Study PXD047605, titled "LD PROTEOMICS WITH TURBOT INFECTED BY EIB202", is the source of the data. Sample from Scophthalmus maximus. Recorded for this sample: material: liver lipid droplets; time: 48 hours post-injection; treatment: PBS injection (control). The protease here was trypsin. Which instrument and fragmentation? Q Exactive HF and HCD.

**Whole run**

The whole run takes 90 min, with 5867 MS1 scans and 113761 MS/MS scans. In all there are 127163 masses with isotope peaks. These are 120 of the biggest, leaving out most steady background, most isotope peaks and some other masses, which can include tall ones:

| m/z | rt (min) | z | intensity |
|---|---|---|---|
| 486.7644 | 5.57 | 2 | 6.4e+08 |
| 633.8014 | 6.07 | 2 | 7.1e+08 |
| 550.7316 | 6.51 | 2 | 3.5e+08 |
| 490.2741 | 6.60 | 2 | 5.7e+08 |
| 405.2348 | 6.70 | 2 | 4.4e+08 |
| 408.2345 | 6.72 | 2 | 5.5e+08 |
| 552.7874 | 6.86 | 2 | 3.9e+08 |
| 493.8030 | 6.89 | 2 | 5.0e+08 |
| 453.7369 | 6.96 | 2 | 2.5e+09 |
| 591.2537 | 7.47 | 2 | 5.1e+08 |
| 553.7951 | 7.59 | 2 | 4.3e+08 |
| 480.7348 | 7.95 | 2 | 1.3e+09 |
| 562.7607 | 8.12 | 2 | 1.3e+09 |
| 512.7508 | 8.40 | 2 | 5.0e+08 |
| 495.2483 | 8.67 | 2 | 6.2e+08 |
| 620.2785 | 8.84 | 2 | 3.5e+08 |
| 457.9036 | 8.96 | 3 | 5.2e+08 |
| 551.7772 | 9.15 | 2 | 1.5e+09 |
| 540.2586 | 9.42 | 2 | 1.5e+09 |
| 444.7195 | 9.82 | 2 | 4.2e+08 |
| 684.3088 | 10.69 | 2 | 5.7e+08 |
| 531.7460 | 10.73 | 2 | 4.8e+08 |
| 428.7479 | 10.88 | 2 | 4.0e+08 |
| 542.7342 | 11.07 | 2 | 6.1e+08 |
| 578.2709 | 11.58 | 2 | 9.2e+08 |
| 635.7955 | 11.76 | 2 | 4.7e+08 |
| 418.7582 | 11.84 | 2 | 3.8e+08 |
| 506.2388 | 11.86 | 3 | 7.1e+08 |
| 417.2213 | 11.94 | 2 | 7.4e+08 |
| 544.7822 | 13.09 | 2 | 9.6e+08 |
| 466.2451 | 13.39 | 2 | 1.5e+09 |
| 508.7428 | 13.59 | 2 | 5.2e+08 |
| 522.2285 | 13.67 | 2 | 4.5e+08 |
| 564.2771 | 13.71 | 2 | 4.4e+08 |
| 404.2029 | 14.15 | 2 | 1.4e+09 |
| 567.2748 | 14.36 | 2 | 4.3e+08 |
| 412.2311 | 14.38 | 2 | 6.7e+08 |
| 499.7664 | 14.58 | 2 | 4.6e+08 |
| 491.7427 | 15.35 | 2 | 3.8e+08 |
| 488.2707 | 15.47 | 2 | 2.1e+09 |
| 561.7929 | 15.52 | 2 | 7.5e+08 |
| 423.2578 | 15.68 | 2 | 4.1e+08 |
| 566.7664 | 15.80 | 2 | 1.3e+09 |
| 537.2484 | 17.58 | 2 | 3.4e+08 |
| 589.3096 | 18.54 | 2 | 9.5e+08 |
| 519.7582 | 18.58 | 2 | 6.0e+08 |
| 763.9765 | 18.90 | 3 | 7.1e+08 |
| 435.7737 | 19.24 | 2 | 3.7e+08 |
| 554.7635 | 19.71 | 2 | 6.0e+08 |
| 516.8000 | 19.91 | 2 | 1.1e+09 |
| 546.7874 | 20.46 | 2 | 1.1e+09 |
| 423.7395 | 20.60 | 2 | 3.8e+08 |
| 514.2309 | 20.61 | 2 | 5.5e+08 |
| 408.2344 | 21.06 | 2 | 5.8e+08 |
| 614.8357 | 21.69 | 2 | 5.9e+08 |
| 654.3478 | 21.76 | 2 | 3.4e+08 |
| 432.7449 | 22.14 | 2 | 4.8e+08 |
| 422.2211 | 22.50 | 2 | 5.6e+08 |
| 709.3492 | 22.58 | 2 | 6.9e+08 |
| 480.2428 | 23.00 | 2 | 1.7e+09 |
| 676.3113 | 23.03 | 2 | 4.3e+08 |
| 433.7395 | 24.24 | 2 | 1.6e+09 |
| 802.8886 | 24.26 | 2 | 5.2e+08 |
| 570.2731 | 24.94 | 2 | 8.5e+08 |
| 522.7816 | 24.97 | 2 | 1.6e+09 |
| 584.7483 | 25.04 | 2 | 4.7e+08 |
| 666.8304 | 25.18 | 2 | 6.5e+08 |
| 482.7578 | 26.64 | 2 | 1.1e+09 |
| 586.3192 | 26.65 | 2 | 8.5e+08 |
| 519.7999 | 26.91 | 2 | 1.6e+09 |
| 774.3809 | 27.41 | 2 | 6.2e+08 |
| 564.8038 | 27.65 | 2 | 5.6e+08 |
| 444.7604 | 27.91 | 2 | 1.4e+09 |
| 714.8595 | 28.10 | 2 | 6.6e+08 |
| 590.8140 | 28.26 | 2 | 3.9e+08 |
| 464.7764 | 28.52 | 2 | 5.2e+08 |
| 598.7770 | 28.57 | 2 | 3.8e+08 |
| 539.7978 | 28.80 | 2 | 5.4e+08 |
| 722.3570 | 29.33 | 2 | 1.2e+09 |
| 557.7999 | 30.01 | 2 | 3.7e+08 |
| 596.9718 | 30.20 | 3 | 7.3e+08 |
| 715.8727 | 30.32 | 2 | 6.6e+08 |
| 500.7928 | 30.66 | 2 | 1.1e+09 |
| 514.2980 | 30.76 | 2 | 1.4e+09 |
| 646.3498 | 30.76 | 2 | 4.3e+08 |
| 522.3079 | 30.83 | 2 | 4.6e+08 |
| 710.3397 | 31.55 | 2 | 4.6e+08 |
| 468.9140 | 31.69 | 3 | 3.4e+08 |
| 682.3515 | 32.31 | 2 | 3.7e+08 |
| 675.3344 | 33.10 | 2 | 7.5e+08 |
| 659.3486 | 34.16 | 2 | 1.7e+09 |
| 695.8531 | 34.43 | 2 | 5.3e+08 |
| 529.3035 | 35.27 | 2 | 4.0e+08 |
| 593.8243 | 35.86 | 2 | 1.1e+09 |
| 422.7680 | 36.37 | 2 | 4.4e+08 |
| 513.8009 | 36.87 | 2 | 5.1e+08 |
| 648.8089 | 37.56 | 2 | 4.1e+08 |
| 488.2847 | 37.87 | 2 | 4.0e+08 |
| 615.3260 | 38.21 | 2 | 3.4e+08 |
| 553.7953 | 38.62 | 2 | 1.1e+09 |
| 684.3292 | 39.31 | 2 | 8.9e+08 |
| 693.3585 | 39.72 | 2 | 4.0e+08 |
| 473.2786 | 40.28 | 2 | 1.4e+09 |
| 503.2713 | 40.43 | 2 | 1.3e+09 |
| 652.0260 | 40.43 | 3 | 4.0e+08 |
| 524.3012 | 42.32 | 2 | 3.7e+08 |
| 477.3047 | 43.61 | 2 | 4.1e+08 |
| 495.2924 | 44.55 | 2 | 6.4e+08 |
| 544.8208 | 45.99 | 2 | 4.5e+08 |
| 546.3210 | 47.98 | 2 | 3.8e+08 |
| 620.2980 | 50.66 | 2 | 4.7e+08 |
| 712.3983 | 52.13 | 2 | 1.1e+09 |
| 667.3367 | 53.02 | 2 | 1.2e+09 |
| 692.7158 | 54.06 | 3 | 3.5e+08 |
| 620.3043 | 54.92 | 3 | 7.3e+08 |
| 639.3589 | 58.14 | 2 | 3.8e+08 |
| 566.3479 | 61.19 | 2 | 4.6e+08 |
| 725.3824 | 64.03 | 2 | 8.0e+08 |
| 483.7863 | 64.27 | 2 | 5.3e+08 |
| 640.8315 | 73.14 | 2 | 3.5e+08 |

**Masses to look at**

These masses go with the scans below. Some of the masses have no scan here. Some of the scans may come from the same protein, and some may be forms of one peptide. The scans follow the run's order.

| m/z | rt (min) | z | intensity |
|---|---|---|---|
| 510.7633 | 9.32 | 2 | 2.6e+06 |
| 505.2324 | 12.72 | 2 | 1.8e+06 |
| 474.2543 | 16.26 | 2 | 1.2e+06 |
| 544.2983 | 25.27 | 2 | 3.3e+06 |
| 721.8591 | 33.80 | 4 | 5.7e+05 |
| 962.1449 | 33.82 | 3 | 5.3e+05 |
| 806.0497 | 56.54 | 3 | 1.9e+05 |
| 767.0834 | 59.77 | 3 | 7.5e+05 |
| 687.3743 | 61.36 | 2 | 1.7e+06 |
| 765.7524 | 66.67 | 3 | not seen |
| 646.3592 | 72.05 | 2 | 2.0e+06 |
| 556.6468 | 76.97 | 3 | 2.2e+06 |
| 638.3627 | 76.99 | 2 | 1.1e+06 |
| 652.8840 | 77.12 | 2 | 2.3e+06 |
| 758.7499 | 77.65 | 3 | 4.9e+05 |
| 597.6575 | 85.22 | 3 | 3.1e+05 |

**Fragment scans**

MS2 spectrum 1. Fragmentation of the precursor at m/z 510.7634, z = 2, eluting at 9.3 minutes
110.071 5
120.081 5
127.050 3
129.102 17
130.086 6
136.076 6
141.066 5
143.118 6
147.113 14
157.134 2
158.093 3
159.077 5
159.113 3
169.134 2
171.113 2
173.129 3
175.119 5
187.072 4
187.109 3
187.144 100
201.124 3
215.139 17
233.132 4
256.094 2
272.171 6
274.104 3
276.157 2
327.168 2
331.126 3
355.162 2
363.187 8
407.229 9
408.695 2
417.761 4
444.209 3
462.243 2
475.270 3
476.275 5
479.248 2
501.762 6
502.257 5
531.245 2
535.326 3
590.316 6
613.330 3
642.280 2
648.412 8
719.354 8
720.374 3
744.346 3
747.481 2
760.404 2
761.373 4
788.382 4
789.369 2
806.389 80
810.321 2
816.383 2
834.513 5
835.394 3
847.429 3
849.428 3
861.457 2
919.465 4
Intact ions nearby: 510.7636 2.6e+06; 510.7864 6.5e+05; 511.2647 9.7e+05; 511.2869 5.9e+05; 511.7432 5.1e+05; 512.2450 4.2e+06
Peak assignments: 147.113: y1 +K | 276.157: y2 +E | 363.187: y3 +S | 476.275: y4 +L | 590.316: y5 +N | 719.354: y6 +E | 806.389: y7 +S | 919.465: y8 +L | 215.139: b2 +TL | 129.102: y1-H2O | 130.086: y1-NH3 | 788.382: y7-H2O | 789.369: y7-NH3 | 187.144: a2 | 501.762: p-H2O^2 | 502.257: p-NH3^2 | 173.129: internal LS-CO | 201.124: internal LS | 331.126: internal SEN | 444.209: internal LSEN
Top hit: TLSENLSEK [firm, 99%]

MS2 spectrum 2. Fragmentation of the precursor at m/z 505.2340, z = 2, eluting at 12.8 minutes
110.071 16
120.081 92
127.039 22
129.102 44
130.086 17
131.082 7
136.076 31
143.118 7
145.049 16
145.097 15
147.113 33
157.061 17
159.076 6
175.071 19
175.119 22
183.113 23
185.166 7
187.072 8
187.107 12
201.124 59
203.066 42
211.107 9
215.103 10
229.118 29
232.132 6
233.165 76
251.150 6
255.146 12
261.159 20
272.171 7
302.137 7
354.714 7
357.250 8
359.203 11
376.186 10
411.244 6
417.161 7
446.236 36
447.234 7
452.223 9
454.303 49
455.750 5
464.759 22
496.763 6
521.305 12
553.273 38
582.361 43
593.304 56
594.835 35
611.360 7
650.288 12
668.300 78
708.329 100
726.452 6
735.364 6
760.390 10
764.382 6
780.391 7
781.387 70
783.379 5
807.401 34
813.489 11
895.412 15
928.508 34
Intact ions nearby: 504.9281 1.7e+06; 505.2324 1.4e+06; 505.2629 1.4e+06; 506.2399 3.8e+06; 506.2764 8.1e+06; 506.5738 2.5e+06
Peak assignments: 175.119: y1 +R | 272.171: y2 +P | 359.203: y3 +S | 446.236: y4 +S | 593.304: y5 +F | 708.329: y6 +D | 807.401: y7 +V | 203.066: b2 +SD | 302.137: b3 +V | 417.161: b4 +D | 255.146: y2-NH3 | 175.071: a2 | 120.081: immonium F
Top hit: SDVDFSSPR [firm, 99%]

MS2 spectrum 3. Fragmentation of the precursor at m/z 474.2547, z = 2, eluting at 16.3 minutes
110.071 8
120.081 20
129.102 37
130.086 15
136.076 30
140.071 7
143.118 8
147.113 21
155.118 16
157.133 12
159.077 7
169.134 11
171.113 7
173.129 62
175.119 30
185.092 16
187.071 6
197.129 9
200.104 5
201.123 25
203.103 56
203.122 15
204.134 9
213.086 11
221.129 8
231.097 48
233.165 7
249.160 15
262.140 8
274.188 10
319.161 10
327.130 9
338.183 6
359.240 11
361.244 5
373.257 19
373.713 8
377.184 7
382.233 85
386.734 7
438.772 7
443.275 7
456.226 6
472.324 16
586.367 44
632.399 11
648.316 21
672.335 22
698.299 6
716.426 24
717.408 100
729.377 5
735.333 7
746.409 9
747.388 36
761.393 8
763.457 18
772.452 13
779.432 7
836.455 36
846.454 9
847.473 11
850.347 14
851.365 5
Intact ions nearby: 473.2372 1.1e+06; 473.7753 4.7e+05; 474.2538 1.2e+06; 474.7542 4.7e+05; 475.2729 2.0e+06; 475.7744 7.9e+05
Peak assignments: 175.119: y1 +R | 274.188: y2 +V | 373.257: y3 +V | 472.324: y4 +V | 586.367: y5 +N | 717.408: y6 +M | 846.454: y7 +E | 231.097: b2 +TE | 213.086: b2-H2O | 203.103: a2
Top hit: TEMNVVVR [firm, 99%]

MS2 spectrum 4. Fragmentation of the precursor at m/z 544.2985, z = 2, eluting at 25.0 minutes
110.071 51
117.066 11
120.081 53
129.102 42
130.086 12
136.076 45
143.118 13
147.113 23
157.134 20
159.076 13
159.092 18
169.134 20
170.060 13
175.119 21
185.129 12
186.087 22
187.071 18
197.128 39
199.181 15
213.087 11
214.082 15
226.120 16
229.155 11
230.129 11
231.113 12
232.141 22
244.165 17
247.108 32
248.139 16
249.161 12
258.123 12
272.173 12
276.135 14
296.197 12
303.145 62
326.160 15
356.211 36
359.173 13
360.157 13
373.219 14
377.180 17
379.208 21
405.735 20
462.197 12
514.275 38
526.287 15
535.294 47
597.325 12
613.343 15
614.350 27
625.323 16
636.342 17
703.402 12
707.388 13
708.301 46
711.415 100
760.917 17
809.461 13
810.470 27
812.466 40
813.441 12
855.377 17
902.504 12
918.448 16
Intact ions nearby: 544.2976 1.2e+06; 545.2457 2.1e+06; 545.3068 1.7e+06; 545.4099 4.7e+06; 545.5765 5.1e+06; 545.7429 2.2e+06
Peak assignments: 175.119: y1 +R | 272.173: y2 +P | 373.219: y3 +T | 711.415: y6 +PQL | 356.211: y6^2 | 812.466: y7 +T | 276.135: b2 +QF | 377.180: b3 +T | 597.325: y5-NH3 | 258.123: b2-H2O | 359.173: b3-H2O | 360.157: b3-NH3 | 248.139: a2 | 535.294: p-H2O^2 | 120.081: immonium F
Top hit: QFTPQLTPR [firm, 99%]

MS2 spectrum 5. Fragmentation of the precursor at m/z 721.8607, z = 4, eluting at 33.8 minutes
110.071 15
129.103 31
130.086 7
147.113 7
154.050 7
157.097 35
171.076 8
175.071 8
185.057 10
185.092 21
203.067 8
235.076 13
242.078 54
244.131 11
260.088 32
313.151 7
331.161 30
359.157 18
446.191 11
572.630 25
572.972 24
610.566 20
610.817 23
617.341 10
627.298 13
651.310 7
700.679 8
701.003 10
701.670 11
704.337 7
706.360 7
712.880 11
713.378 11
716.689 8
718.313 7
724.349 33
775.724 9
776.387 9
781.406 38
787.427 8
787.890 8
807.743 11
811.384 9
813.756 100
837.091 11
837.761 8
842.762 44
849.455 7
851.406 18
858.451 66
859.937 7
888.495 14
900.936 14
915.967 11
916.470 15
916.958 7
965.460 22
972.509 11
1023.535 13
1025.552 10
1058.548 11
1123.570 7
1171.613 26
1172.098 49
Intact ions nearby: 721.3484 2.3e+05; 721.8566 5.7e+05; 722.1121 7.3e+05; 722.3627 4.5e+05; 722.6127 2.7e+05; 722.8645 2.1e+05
Peak assignments: 617.341: y5 | 888.495: y8 +TAV | 1025.552: y9 +H | 712.880: y13^2 | 781.406: y14^2 +H | 858.451: y16^2 +PG | 572.630: y16^3 | 915.967: y17^2 +D | 972.509: y18^2 +L | 1058.548: y20^2 +AT | 1171.613: y22^2 +PE | 813.756: y23^3 +P | 842.762: y24^3 +S | 203.067: b2 +DS | 260.088: b3 +G | 359.157: b4 +V | 446.191: b5 +S | 849.455: y16-H2O^2 | 185.057: b2-H2O | 242.078: b3-H2O | 175.071: a2 | 331.161: a4 | 129.103: internal GV-CO | 157.097: internal GV | 185.092: internal SP | 244.131: internal SGV | 627.298: internal PEATLD | 110.071: immonium H | 713.378: y13^2 M+1 | 916.470: y17^2 M+1
Top hit: DSGVSPPEATLDPGHSAQLHTAVINQSR [firm, 99%]

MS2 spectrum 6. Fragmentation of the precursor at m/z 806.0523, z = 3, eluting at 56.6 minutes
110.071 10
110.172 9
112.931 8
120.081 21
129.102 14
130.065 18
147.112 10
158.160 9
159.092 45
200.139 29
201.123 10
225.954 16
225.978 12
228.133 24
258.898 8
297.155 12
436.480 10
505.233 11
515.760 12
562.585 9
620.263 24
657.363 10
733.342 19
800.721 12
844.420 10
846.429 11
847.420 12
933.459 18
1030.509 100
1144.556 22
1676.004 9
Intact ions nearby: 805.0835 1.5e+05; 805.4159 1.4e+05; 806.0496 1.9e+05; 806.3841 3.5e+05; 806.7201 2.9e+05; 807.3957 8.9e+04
Peak assignments: 505.233: y4 | 620.263: y5 +D | 733.342: y6 +L | 846.429: y7 +L | 933.459: y8 +S | 1030.509: y9 +P | 515.760: y9^2 | 1144.556: y10 +N | 228.133: b2 +NL | 297.155: b3-H2O | 200.139: a2 | 201.123: internal LS | 159.092: immonium W
Top hit: NLSLQTADENWNPSLLDENSR [good, 90%]

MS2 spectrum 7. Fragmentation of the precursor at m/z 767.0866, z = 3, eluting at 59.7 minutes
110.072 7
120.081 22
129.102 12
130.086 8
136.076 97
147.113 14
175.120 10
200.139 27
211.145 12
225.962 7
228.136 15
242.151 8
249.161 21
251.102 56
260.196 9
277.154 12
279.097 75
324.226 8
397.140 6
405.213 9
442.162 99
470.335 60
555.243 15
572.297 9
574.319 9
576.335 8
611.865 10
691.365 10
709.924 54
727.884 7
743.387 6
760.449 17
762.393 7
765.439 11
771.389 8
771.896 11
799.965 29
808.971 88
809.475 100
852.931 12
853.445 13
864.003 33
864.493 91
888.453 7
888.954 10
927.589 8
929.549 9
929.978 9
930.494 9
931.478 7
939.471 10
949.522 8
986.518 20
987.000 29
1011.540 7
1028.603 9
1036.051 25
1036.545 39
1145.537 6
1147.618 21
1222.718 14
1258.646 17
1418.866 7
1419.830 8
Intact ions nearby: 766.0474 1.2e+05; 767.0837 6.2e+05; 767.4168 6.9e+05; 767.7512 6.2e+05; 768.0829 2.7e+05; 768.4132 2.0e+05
Peak assignments: 147.113: y1 +K | 260.196: y2 +I | 470.335: y4 +PL | 927.589: y9 | 1222.718: y12 +GHT | 611.865: y12^2 | 709.924: y14^2 +PV | 760.449: y15^2 +T | 808.971: y16^2 +P | 929.549: y18^2 +IQ | 279.097: b2 +DY | 442.162: b3 +Y | 555.243: b4 +I | 129.102: y1-H2O | 130.086: y1-NH3 | 799.965: y16-H2O^2 | 864.003: y17-H2O^2 | 864.493: y17-NH3^2 | 251.102: a2 | 211.145: internal IP | 242.151: internal IQ | 249.161: internal YI-CO | 277.154: internal YI | 405.213: internal YIQ | 110.072: immonium H | 136.076: immonium Y | 809.475: y16^2 M+1
Top hit: DYYIQPTPVGHTSASVIPLIK [firm, 99%]

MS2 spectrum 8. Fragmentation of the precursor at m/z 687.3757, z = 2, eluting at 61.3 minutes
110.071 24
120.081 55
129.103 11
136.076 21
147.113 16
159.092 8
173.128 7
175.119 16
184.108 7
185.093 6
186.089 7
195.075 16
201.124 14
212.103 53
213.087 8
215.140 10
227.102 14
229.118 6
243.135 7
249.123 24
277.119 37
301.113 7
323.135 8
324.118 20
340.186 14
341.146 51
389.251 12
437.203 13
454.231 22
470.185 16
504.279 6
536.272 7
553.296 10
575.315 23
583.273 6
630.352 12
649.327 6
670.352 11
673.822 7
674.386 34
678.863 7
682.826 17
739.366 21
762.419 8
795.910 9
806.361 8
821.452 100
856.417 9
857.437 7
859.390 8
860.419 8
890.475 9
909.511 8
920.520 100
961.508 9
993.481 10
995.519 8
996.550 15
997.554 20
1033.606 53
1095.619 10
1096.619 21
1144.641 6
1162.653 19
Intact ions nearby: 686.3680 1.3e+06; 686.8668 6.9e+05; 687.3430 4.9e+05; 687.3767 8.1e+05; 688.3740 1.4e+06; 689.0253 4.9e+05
Peak assignments: 175.119: y1 +R | 389.251: y3 +LT | 504.279: y4 +D | 575.315: y5 +A | 674.386: y6 +V | 821.452: y7 +F | 920.520: y8 +V | 1033.606: y9 +I | 1162.653: y10 +E | 630.352: y11^2 +P | 212.103: b2 +NP | 341.146: b3 +E | 454.231: b4 +I | 553.296: b5 +V | 1144.641: y10-H2O | 195.075: b2-NH3 | 323.135: b3-H2O | 324.118: b3-NH3 | 437.203: b4-NH3 | 536.272: b5-NH3 | 184.108: a2 | 678.863: p-NH3^2 | 201.124: internal DL-CO | 215.140: internal LT | 227.102: internal PE | 229.118: internal DL | 243.135: internal EI | 340.186: internal PEI | 120.081: immonium F
Top hit: NPEIVFVADLTR [firm, 99%]

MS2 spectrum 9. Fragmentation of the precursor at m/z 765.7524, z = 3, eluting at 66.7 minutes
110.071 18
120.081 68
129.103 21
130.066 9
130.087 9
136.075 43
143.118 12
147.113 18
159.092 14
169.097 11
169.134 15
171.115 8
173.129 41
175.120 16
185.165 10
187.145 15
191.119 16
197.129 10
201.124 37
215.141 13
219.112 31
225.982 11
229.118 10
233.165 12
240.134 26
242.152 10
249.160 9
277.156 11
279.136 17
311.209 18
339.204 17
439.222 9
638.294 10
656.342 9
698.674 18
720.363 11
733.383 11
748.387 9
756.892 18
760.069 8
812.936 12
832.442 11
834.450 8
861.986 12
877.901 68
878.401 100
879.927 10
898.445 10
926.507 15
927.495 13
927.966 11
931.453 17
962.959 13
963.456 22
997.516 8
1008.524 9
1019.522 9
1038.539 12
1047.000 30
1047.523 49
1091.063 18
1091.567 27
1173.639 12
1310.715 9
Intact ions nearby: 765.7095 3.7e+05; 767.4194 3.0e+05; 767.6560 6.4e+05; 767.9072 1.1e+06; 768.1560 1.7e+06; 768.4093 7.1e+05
Peak assignments: 147.113: y1 +K | 832.442: y8 | 1173.639: y11 +LDI | 861.986: y16^2 | 926.507: y17^2 +E | 201.124: b2 +LS | 129.103: y1-H2O | 130.087: y1-NH3 | 240.134: b3-H2O | 173.129: a2 | 110.071: immonium H
Top hit: LSGGQEVTVLHLDIDGLGTELK with an M+1 precursor [good, 85%]

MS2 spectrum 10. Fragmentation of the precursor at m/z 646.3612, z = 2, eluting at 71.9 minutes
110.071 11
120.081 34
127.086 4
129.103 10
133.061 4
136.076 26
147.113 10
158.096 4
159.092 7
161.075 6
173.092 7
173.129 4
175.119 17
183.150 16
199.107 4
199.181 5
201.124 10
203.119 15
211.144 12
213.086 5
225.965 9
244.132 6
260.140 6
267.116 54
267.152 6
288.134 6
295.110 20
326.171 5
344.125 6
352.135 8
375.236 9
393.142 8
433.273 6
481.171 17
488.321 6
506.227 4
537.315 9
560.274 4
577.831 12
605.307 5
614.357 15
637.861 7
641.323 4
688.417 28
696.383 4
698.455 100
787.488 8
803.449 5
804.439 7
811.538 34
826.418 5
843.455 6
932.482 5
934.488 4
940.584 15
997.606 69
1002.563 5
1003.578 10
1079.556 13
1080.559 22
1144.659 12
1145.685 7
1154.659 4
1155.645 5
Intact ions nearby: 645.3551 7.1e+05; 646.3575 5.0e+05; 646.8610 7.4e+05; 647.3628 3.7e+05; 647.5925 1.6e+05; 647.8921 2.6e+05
Peak assignments: 175.119: y1 +R | 375.236: y3 +SL | 488.321: y4 +L | 698.455: y6 +PL | 811.538: y7 +L | 940.584: y8 +E | 997.606: y9 +G | 1144.659: y10 +F | 295.110: b2 +M[Oxidation]F | 352.135: b3 +G | 481.171: b4 +E | 288.134: b3-CH4SO | 267.116: a2 | 614.357: p-CH4SO^2 | 173.129: internal LS-CO | 183.150: internal LP-CO | 201.124: internal LS | 211.144: internal LP | 120.081: immonium F
Top hit: M[Oxidation]FGELPLLSLR [firm, 99%]

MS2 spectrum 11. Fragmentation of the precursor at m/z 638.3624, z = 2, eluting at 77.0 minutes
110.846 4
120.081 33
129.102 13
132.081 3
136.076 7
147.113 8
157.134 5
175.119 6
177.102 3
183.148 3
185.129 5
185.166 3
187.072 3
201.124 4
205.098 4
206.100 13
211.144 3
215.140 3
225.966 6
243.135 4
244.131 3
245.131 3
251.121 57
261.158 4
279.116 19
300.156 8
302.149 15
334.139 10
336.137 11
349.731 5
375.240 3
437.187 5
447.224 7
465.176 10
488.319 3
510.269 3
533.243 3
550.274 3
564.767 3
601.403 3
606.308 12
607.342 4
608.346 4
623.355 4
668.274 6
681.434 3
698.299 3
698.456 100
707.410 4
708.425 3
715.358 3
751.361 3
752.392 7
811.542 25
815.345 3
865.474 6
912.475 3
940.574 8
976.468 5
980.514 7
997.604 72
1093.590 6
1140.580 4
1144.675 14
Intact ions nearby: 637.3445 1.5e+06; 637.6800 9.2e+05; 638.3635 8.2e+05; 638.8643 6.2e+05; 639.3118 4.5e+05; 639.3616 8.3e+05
Against scan 10, this peptide measures about 16.00 Da lighter. Recurring here: scan 10's y1, y4, y6, y7, y8, y9 and y10. Moved by the same mass: that scan's b2 to 279.116, b3 to 336.137, b4 to 465.176.
Peak assignments: 175.119: y1 +R | 488.319: y4 +LSL | 601.403: y5 +L | 698.456: y6 +P | 349.731: y6^2 | 811.542: y7 +L | 940.574: y8 +E | 997.604: y9 +G | 1144.675: y10 +F | 279.116: b2 +MF | 336.137: b3 +G | 465.176: b4 +E | 681.434: y6-NH3 | 251.121: a2 | 437.187: a4 | 177.102: internal FG-CO | 183.148: internal LP-CO | 187.072: internal GE | 201.124: internal LS | 205.098: internal FG | 211.144: internal LP | 215.140: internal EL-CO | 243.135: internal EL | 300.156: internal GEL | 334.139: internal FGE | 447.224: internal FGEL | 120.081: immonium F
Top hit: MFGELPLLSLR [firm, 99%]
Apparently also in the isolation window: LALDLEIATYR/2 at m/z 639.36, with 185.129: b2 | 510.269: y4 | 623.355: y5 | 752.392: y6 | 865.474: y7 | 1093.590: y9

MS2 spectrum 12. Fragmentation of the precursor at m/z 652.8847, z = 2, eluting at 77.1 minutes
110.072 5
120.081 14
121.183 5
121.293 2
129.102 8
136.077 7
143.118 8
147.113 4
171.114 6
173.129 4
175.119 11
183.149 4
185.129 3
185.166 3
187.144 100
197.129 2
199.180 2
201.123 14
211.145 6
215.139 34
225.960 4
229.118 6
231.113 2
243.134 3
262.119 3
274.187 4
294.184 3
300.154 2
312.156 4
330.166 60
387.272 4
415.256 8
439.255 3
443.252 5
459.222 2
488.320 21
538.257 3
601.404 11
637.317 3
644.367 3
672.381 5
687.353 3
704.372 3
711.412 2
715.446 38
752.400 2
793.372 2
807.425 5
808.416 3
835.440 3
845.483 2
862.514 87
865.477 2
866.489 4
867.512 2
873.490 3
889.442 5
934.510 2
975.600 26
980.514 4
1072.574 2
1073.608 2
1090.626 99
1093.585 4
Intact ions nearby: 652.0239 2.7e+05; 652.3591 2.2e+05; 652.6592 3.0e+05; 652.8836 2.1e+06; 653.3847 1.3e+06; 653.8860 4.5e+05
Peak assignments: 175.119: y1 +R | 274.187: y2 +V | 387.272: y3 +L | 488.320: y4 +T | 601.404: y5 +I | 715.446: y6 +N | 862.514: y7 +F | 975.600: y8 +I | 1090.626: y9 +D | 215.139: b2 +TL | 330.166: b3 +D | 443.252: b4 +I | 845.483: y7-NH3 | 1073.608: y9-NH3 | 197.129: b2-H2O | 312.156: b3-H2O | 187.144: a2 | 415.256: a4 | 644.367: p-NH3^2 | 201.123: internal LD-CO | 229.118: internal LD | 262.119: internal FN | 120.081: immonium F
Top hit: TLDIFNITLVR [firm, 99%]

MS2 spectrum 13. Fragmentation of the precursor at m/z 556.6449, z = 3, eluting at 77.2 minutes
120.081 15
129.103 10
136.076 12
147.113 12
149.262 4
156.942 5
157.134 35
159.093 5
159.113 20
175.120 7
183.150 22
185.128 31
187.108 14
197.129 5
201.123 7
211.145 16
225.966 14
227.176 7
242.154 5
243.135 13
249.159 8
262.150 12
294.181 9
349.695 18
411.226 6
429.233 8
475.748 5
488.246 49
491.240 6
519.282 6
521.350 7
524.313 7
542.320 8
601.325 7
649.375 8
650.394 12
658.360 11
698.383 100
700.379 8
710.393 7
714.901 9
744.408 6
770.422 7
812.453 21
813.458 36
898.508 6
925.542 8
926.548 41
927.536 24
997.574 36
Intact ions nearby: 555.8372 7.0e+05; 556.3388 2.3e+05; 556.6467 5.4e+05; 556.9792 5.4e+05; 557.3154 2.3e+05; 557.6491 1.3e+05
Peak assignments: 175.120: y1 +R | 262.150: y2 +S | 488.246: y4 +PE | 601.325: y5 +L | 698.383: y6 +P | 349.695: y6^2 | 898.508: y8 +SI | 187.108: b2 +SV | 429.233: b4 +LE | 542.320: b5 +L | 770.422: b7 +VE | 411.226: b4-H2O | 524.313: b5-H2O | 159.113: a2
Top hit: SVLELVESIPLPESR [firm, 99%]

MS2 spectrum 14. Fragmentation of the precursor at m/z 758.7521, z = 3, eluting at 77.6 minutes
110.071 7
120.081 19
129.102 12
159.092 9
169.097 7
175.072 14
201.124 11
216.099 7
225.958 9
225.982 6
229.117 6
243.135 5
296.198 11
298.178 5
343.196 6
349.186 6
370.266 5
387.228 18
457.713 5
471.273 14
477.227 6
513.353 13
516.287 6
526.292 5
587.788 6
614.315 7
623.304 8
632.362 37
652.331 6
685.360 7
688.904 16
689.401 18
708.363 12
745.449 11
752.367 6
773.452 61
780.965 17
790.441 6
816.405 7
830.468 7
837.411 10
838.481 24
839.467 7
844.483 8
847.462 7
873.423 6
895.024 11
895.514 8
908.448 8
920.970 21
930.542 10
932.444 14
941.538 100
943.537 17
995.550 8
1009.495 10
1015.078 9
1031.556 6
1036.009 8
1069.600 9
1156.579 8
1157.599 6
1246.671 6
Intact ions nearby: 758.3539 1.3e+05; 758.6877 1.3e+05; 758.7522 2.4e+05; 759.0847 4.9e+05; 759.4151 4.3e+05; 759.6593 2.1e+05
Peak assignments: 349.186: y3 +SSR | 773.452: y7 | 387.228: y7^2 | 844.483: y8 +A | 941.538: y9 +P | 471.273: y9^2 | 1069.600: y10 +Q | 201.124: b2 +LS | 790.441: b7 | 847.462: b8 +G | 526.292: y10-H2O^2 | 296.198: b3-H2O | 343.196: internal TGLA | 120.081: immonium F
Top hit: LSLFEVTGLASSQPAPTLLSSR [good, 90%]
Apparently also in the isolation window: DSDDPLSHIHFTAEGEVTFR/3 at m/z 758.35, with 708.363: y6 | 837.411: y7 | 908.448: y8 | 1009.495: y9

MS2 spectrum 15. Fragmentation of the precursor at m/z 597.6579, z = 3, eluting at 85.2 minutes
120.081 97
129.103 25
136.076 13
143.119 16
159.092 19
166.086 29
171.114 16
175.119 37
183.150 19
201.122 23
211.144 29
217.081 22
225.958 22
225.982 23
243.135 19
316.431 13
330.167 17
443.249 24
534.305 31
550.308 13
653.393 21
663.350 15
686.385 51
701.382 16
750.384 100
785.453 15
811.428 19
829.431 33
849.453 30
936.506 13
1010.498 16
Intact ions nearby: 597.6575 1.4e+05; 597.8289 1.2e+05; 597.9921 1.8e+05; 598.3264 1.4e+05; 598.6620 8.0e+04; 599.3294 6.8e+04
Peak assignments: 175.119: y1 +R | 534.305: y4 +VLM[Oxidation] | 663.350: y5 +E | 750.384: y6 +S | 849.453: y7 +V | 201.122: b2 +IS | 330.167: b3 +E | 443.249: b4 +I | 829.431: b8 | 686.385: y6-CH4SO | 785.453: y7-CH4SO | 811.428: b8-H2O
Top hit: ISEISIEGLVSEVLM[Oxidation]R [firm, 99%]

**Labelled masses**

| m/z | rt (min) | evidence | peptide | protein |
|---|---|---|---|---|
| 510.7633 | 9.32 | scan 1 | TLSENLSEK | Putative vacuolar protein sorting-associated protein 13A (A0A2U9BUI3) |
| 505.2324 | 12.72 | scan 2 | SDVDFSSPR | Putative vacuolar protein sorting-associated protein 13A (A0A2U9BUI3) |
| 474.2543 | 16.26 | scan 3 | TEMNVVVR | Putative vacuolar protein sorting-associated protein 13A (A0A2U9BUI3) |
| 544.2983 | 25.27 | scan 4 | QFTPQLTPR | Putative vacuolar protein sorting-associated protein 13A (A0A2U9BUI3) |
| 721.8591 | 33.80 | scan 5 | DSGVSPPEATLDPGHSAQLHTAVINQSR | Putative vacuolar protein sorting-associated protein 13A (A0A2U9BUI3) |
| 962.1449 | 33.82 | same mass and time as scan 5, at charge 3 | DSGVSPPEATLDPGHSAQLHTAVINQSR | Putative vacuolar protein sorting-associated protein 13A (A0A2U9BUI3) |
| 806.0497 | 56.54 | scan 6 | NLSLQTADENWNPSLLDENSR | Putative vacuolar protein sorting-associated protein 13A (A0A2U9BUI3) |
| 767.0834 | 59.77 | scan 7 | DYYIQPTPVGHTSASVIPLIK | Putative vacuolar protein sorting-associated protein 13A (A0A2U9BUI3) |
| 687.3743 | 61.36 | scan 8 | NPEIVFVADLTR | Putative vacuolar protein sorting-associated protein 13A (A0A2U9BUI3) |
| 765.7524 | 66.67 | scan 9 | LSGGQEVTVLHLDIDGLGTELK with an M+1 precursor | Putative vacuolar protein sorting-associated protein 13A (A0A2U9BUI3) |
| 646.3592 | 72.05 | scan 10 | M[Oxidation]FGELPLLSLR | Putative vacuolar protein sorting-associated protein 13A (A0A2U9BUI3) |
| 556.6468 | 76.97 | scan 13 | SVLELVESIPLPESR | Putative vacuolar protein sorting-associated protein 13A (A0A2U9BUI3) |
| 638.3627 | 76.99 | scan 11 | MFGELPLLSLR | Putative vacuolar protein sorting-associated protein 13A (A0A2U9BUI3) |
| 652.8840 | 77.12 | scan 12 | TLDIFNITLVR | Putative vacuolar protein sorting-associated protein 13A (A0A2U9BUI3) |
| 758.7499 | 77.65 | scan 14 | LSLFEVTGLASSQPAPTLLSSR | Putative vacuolar protein sorting-associated protein 13A (A0A2U9BUI3) |
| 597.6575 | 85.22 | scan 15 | ISEISIEGLVSEVLM[Oxidation]R | Putative vacuolar protein sorting-associated protein 13A (A0A2U9BUI3) |

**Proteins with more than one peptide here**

- Scans 1, 2, 3, 4, 5, 6, 7, 8, 9, 10, 11, 12, 13, 14 and 15: 14 peptides of Putative vacuolar protein sorting-associated protein 13A (SMAX5B_016521, A0A2U9BUI3). These scans cover residues 181-201, 268-276, 392-402, 537-558, 770-780, 788-802, 818-826, 918-939, 1108-1123, 1371-1379, 1608-1627, 1991-2011 and 2187-2214 of its 3249 residues.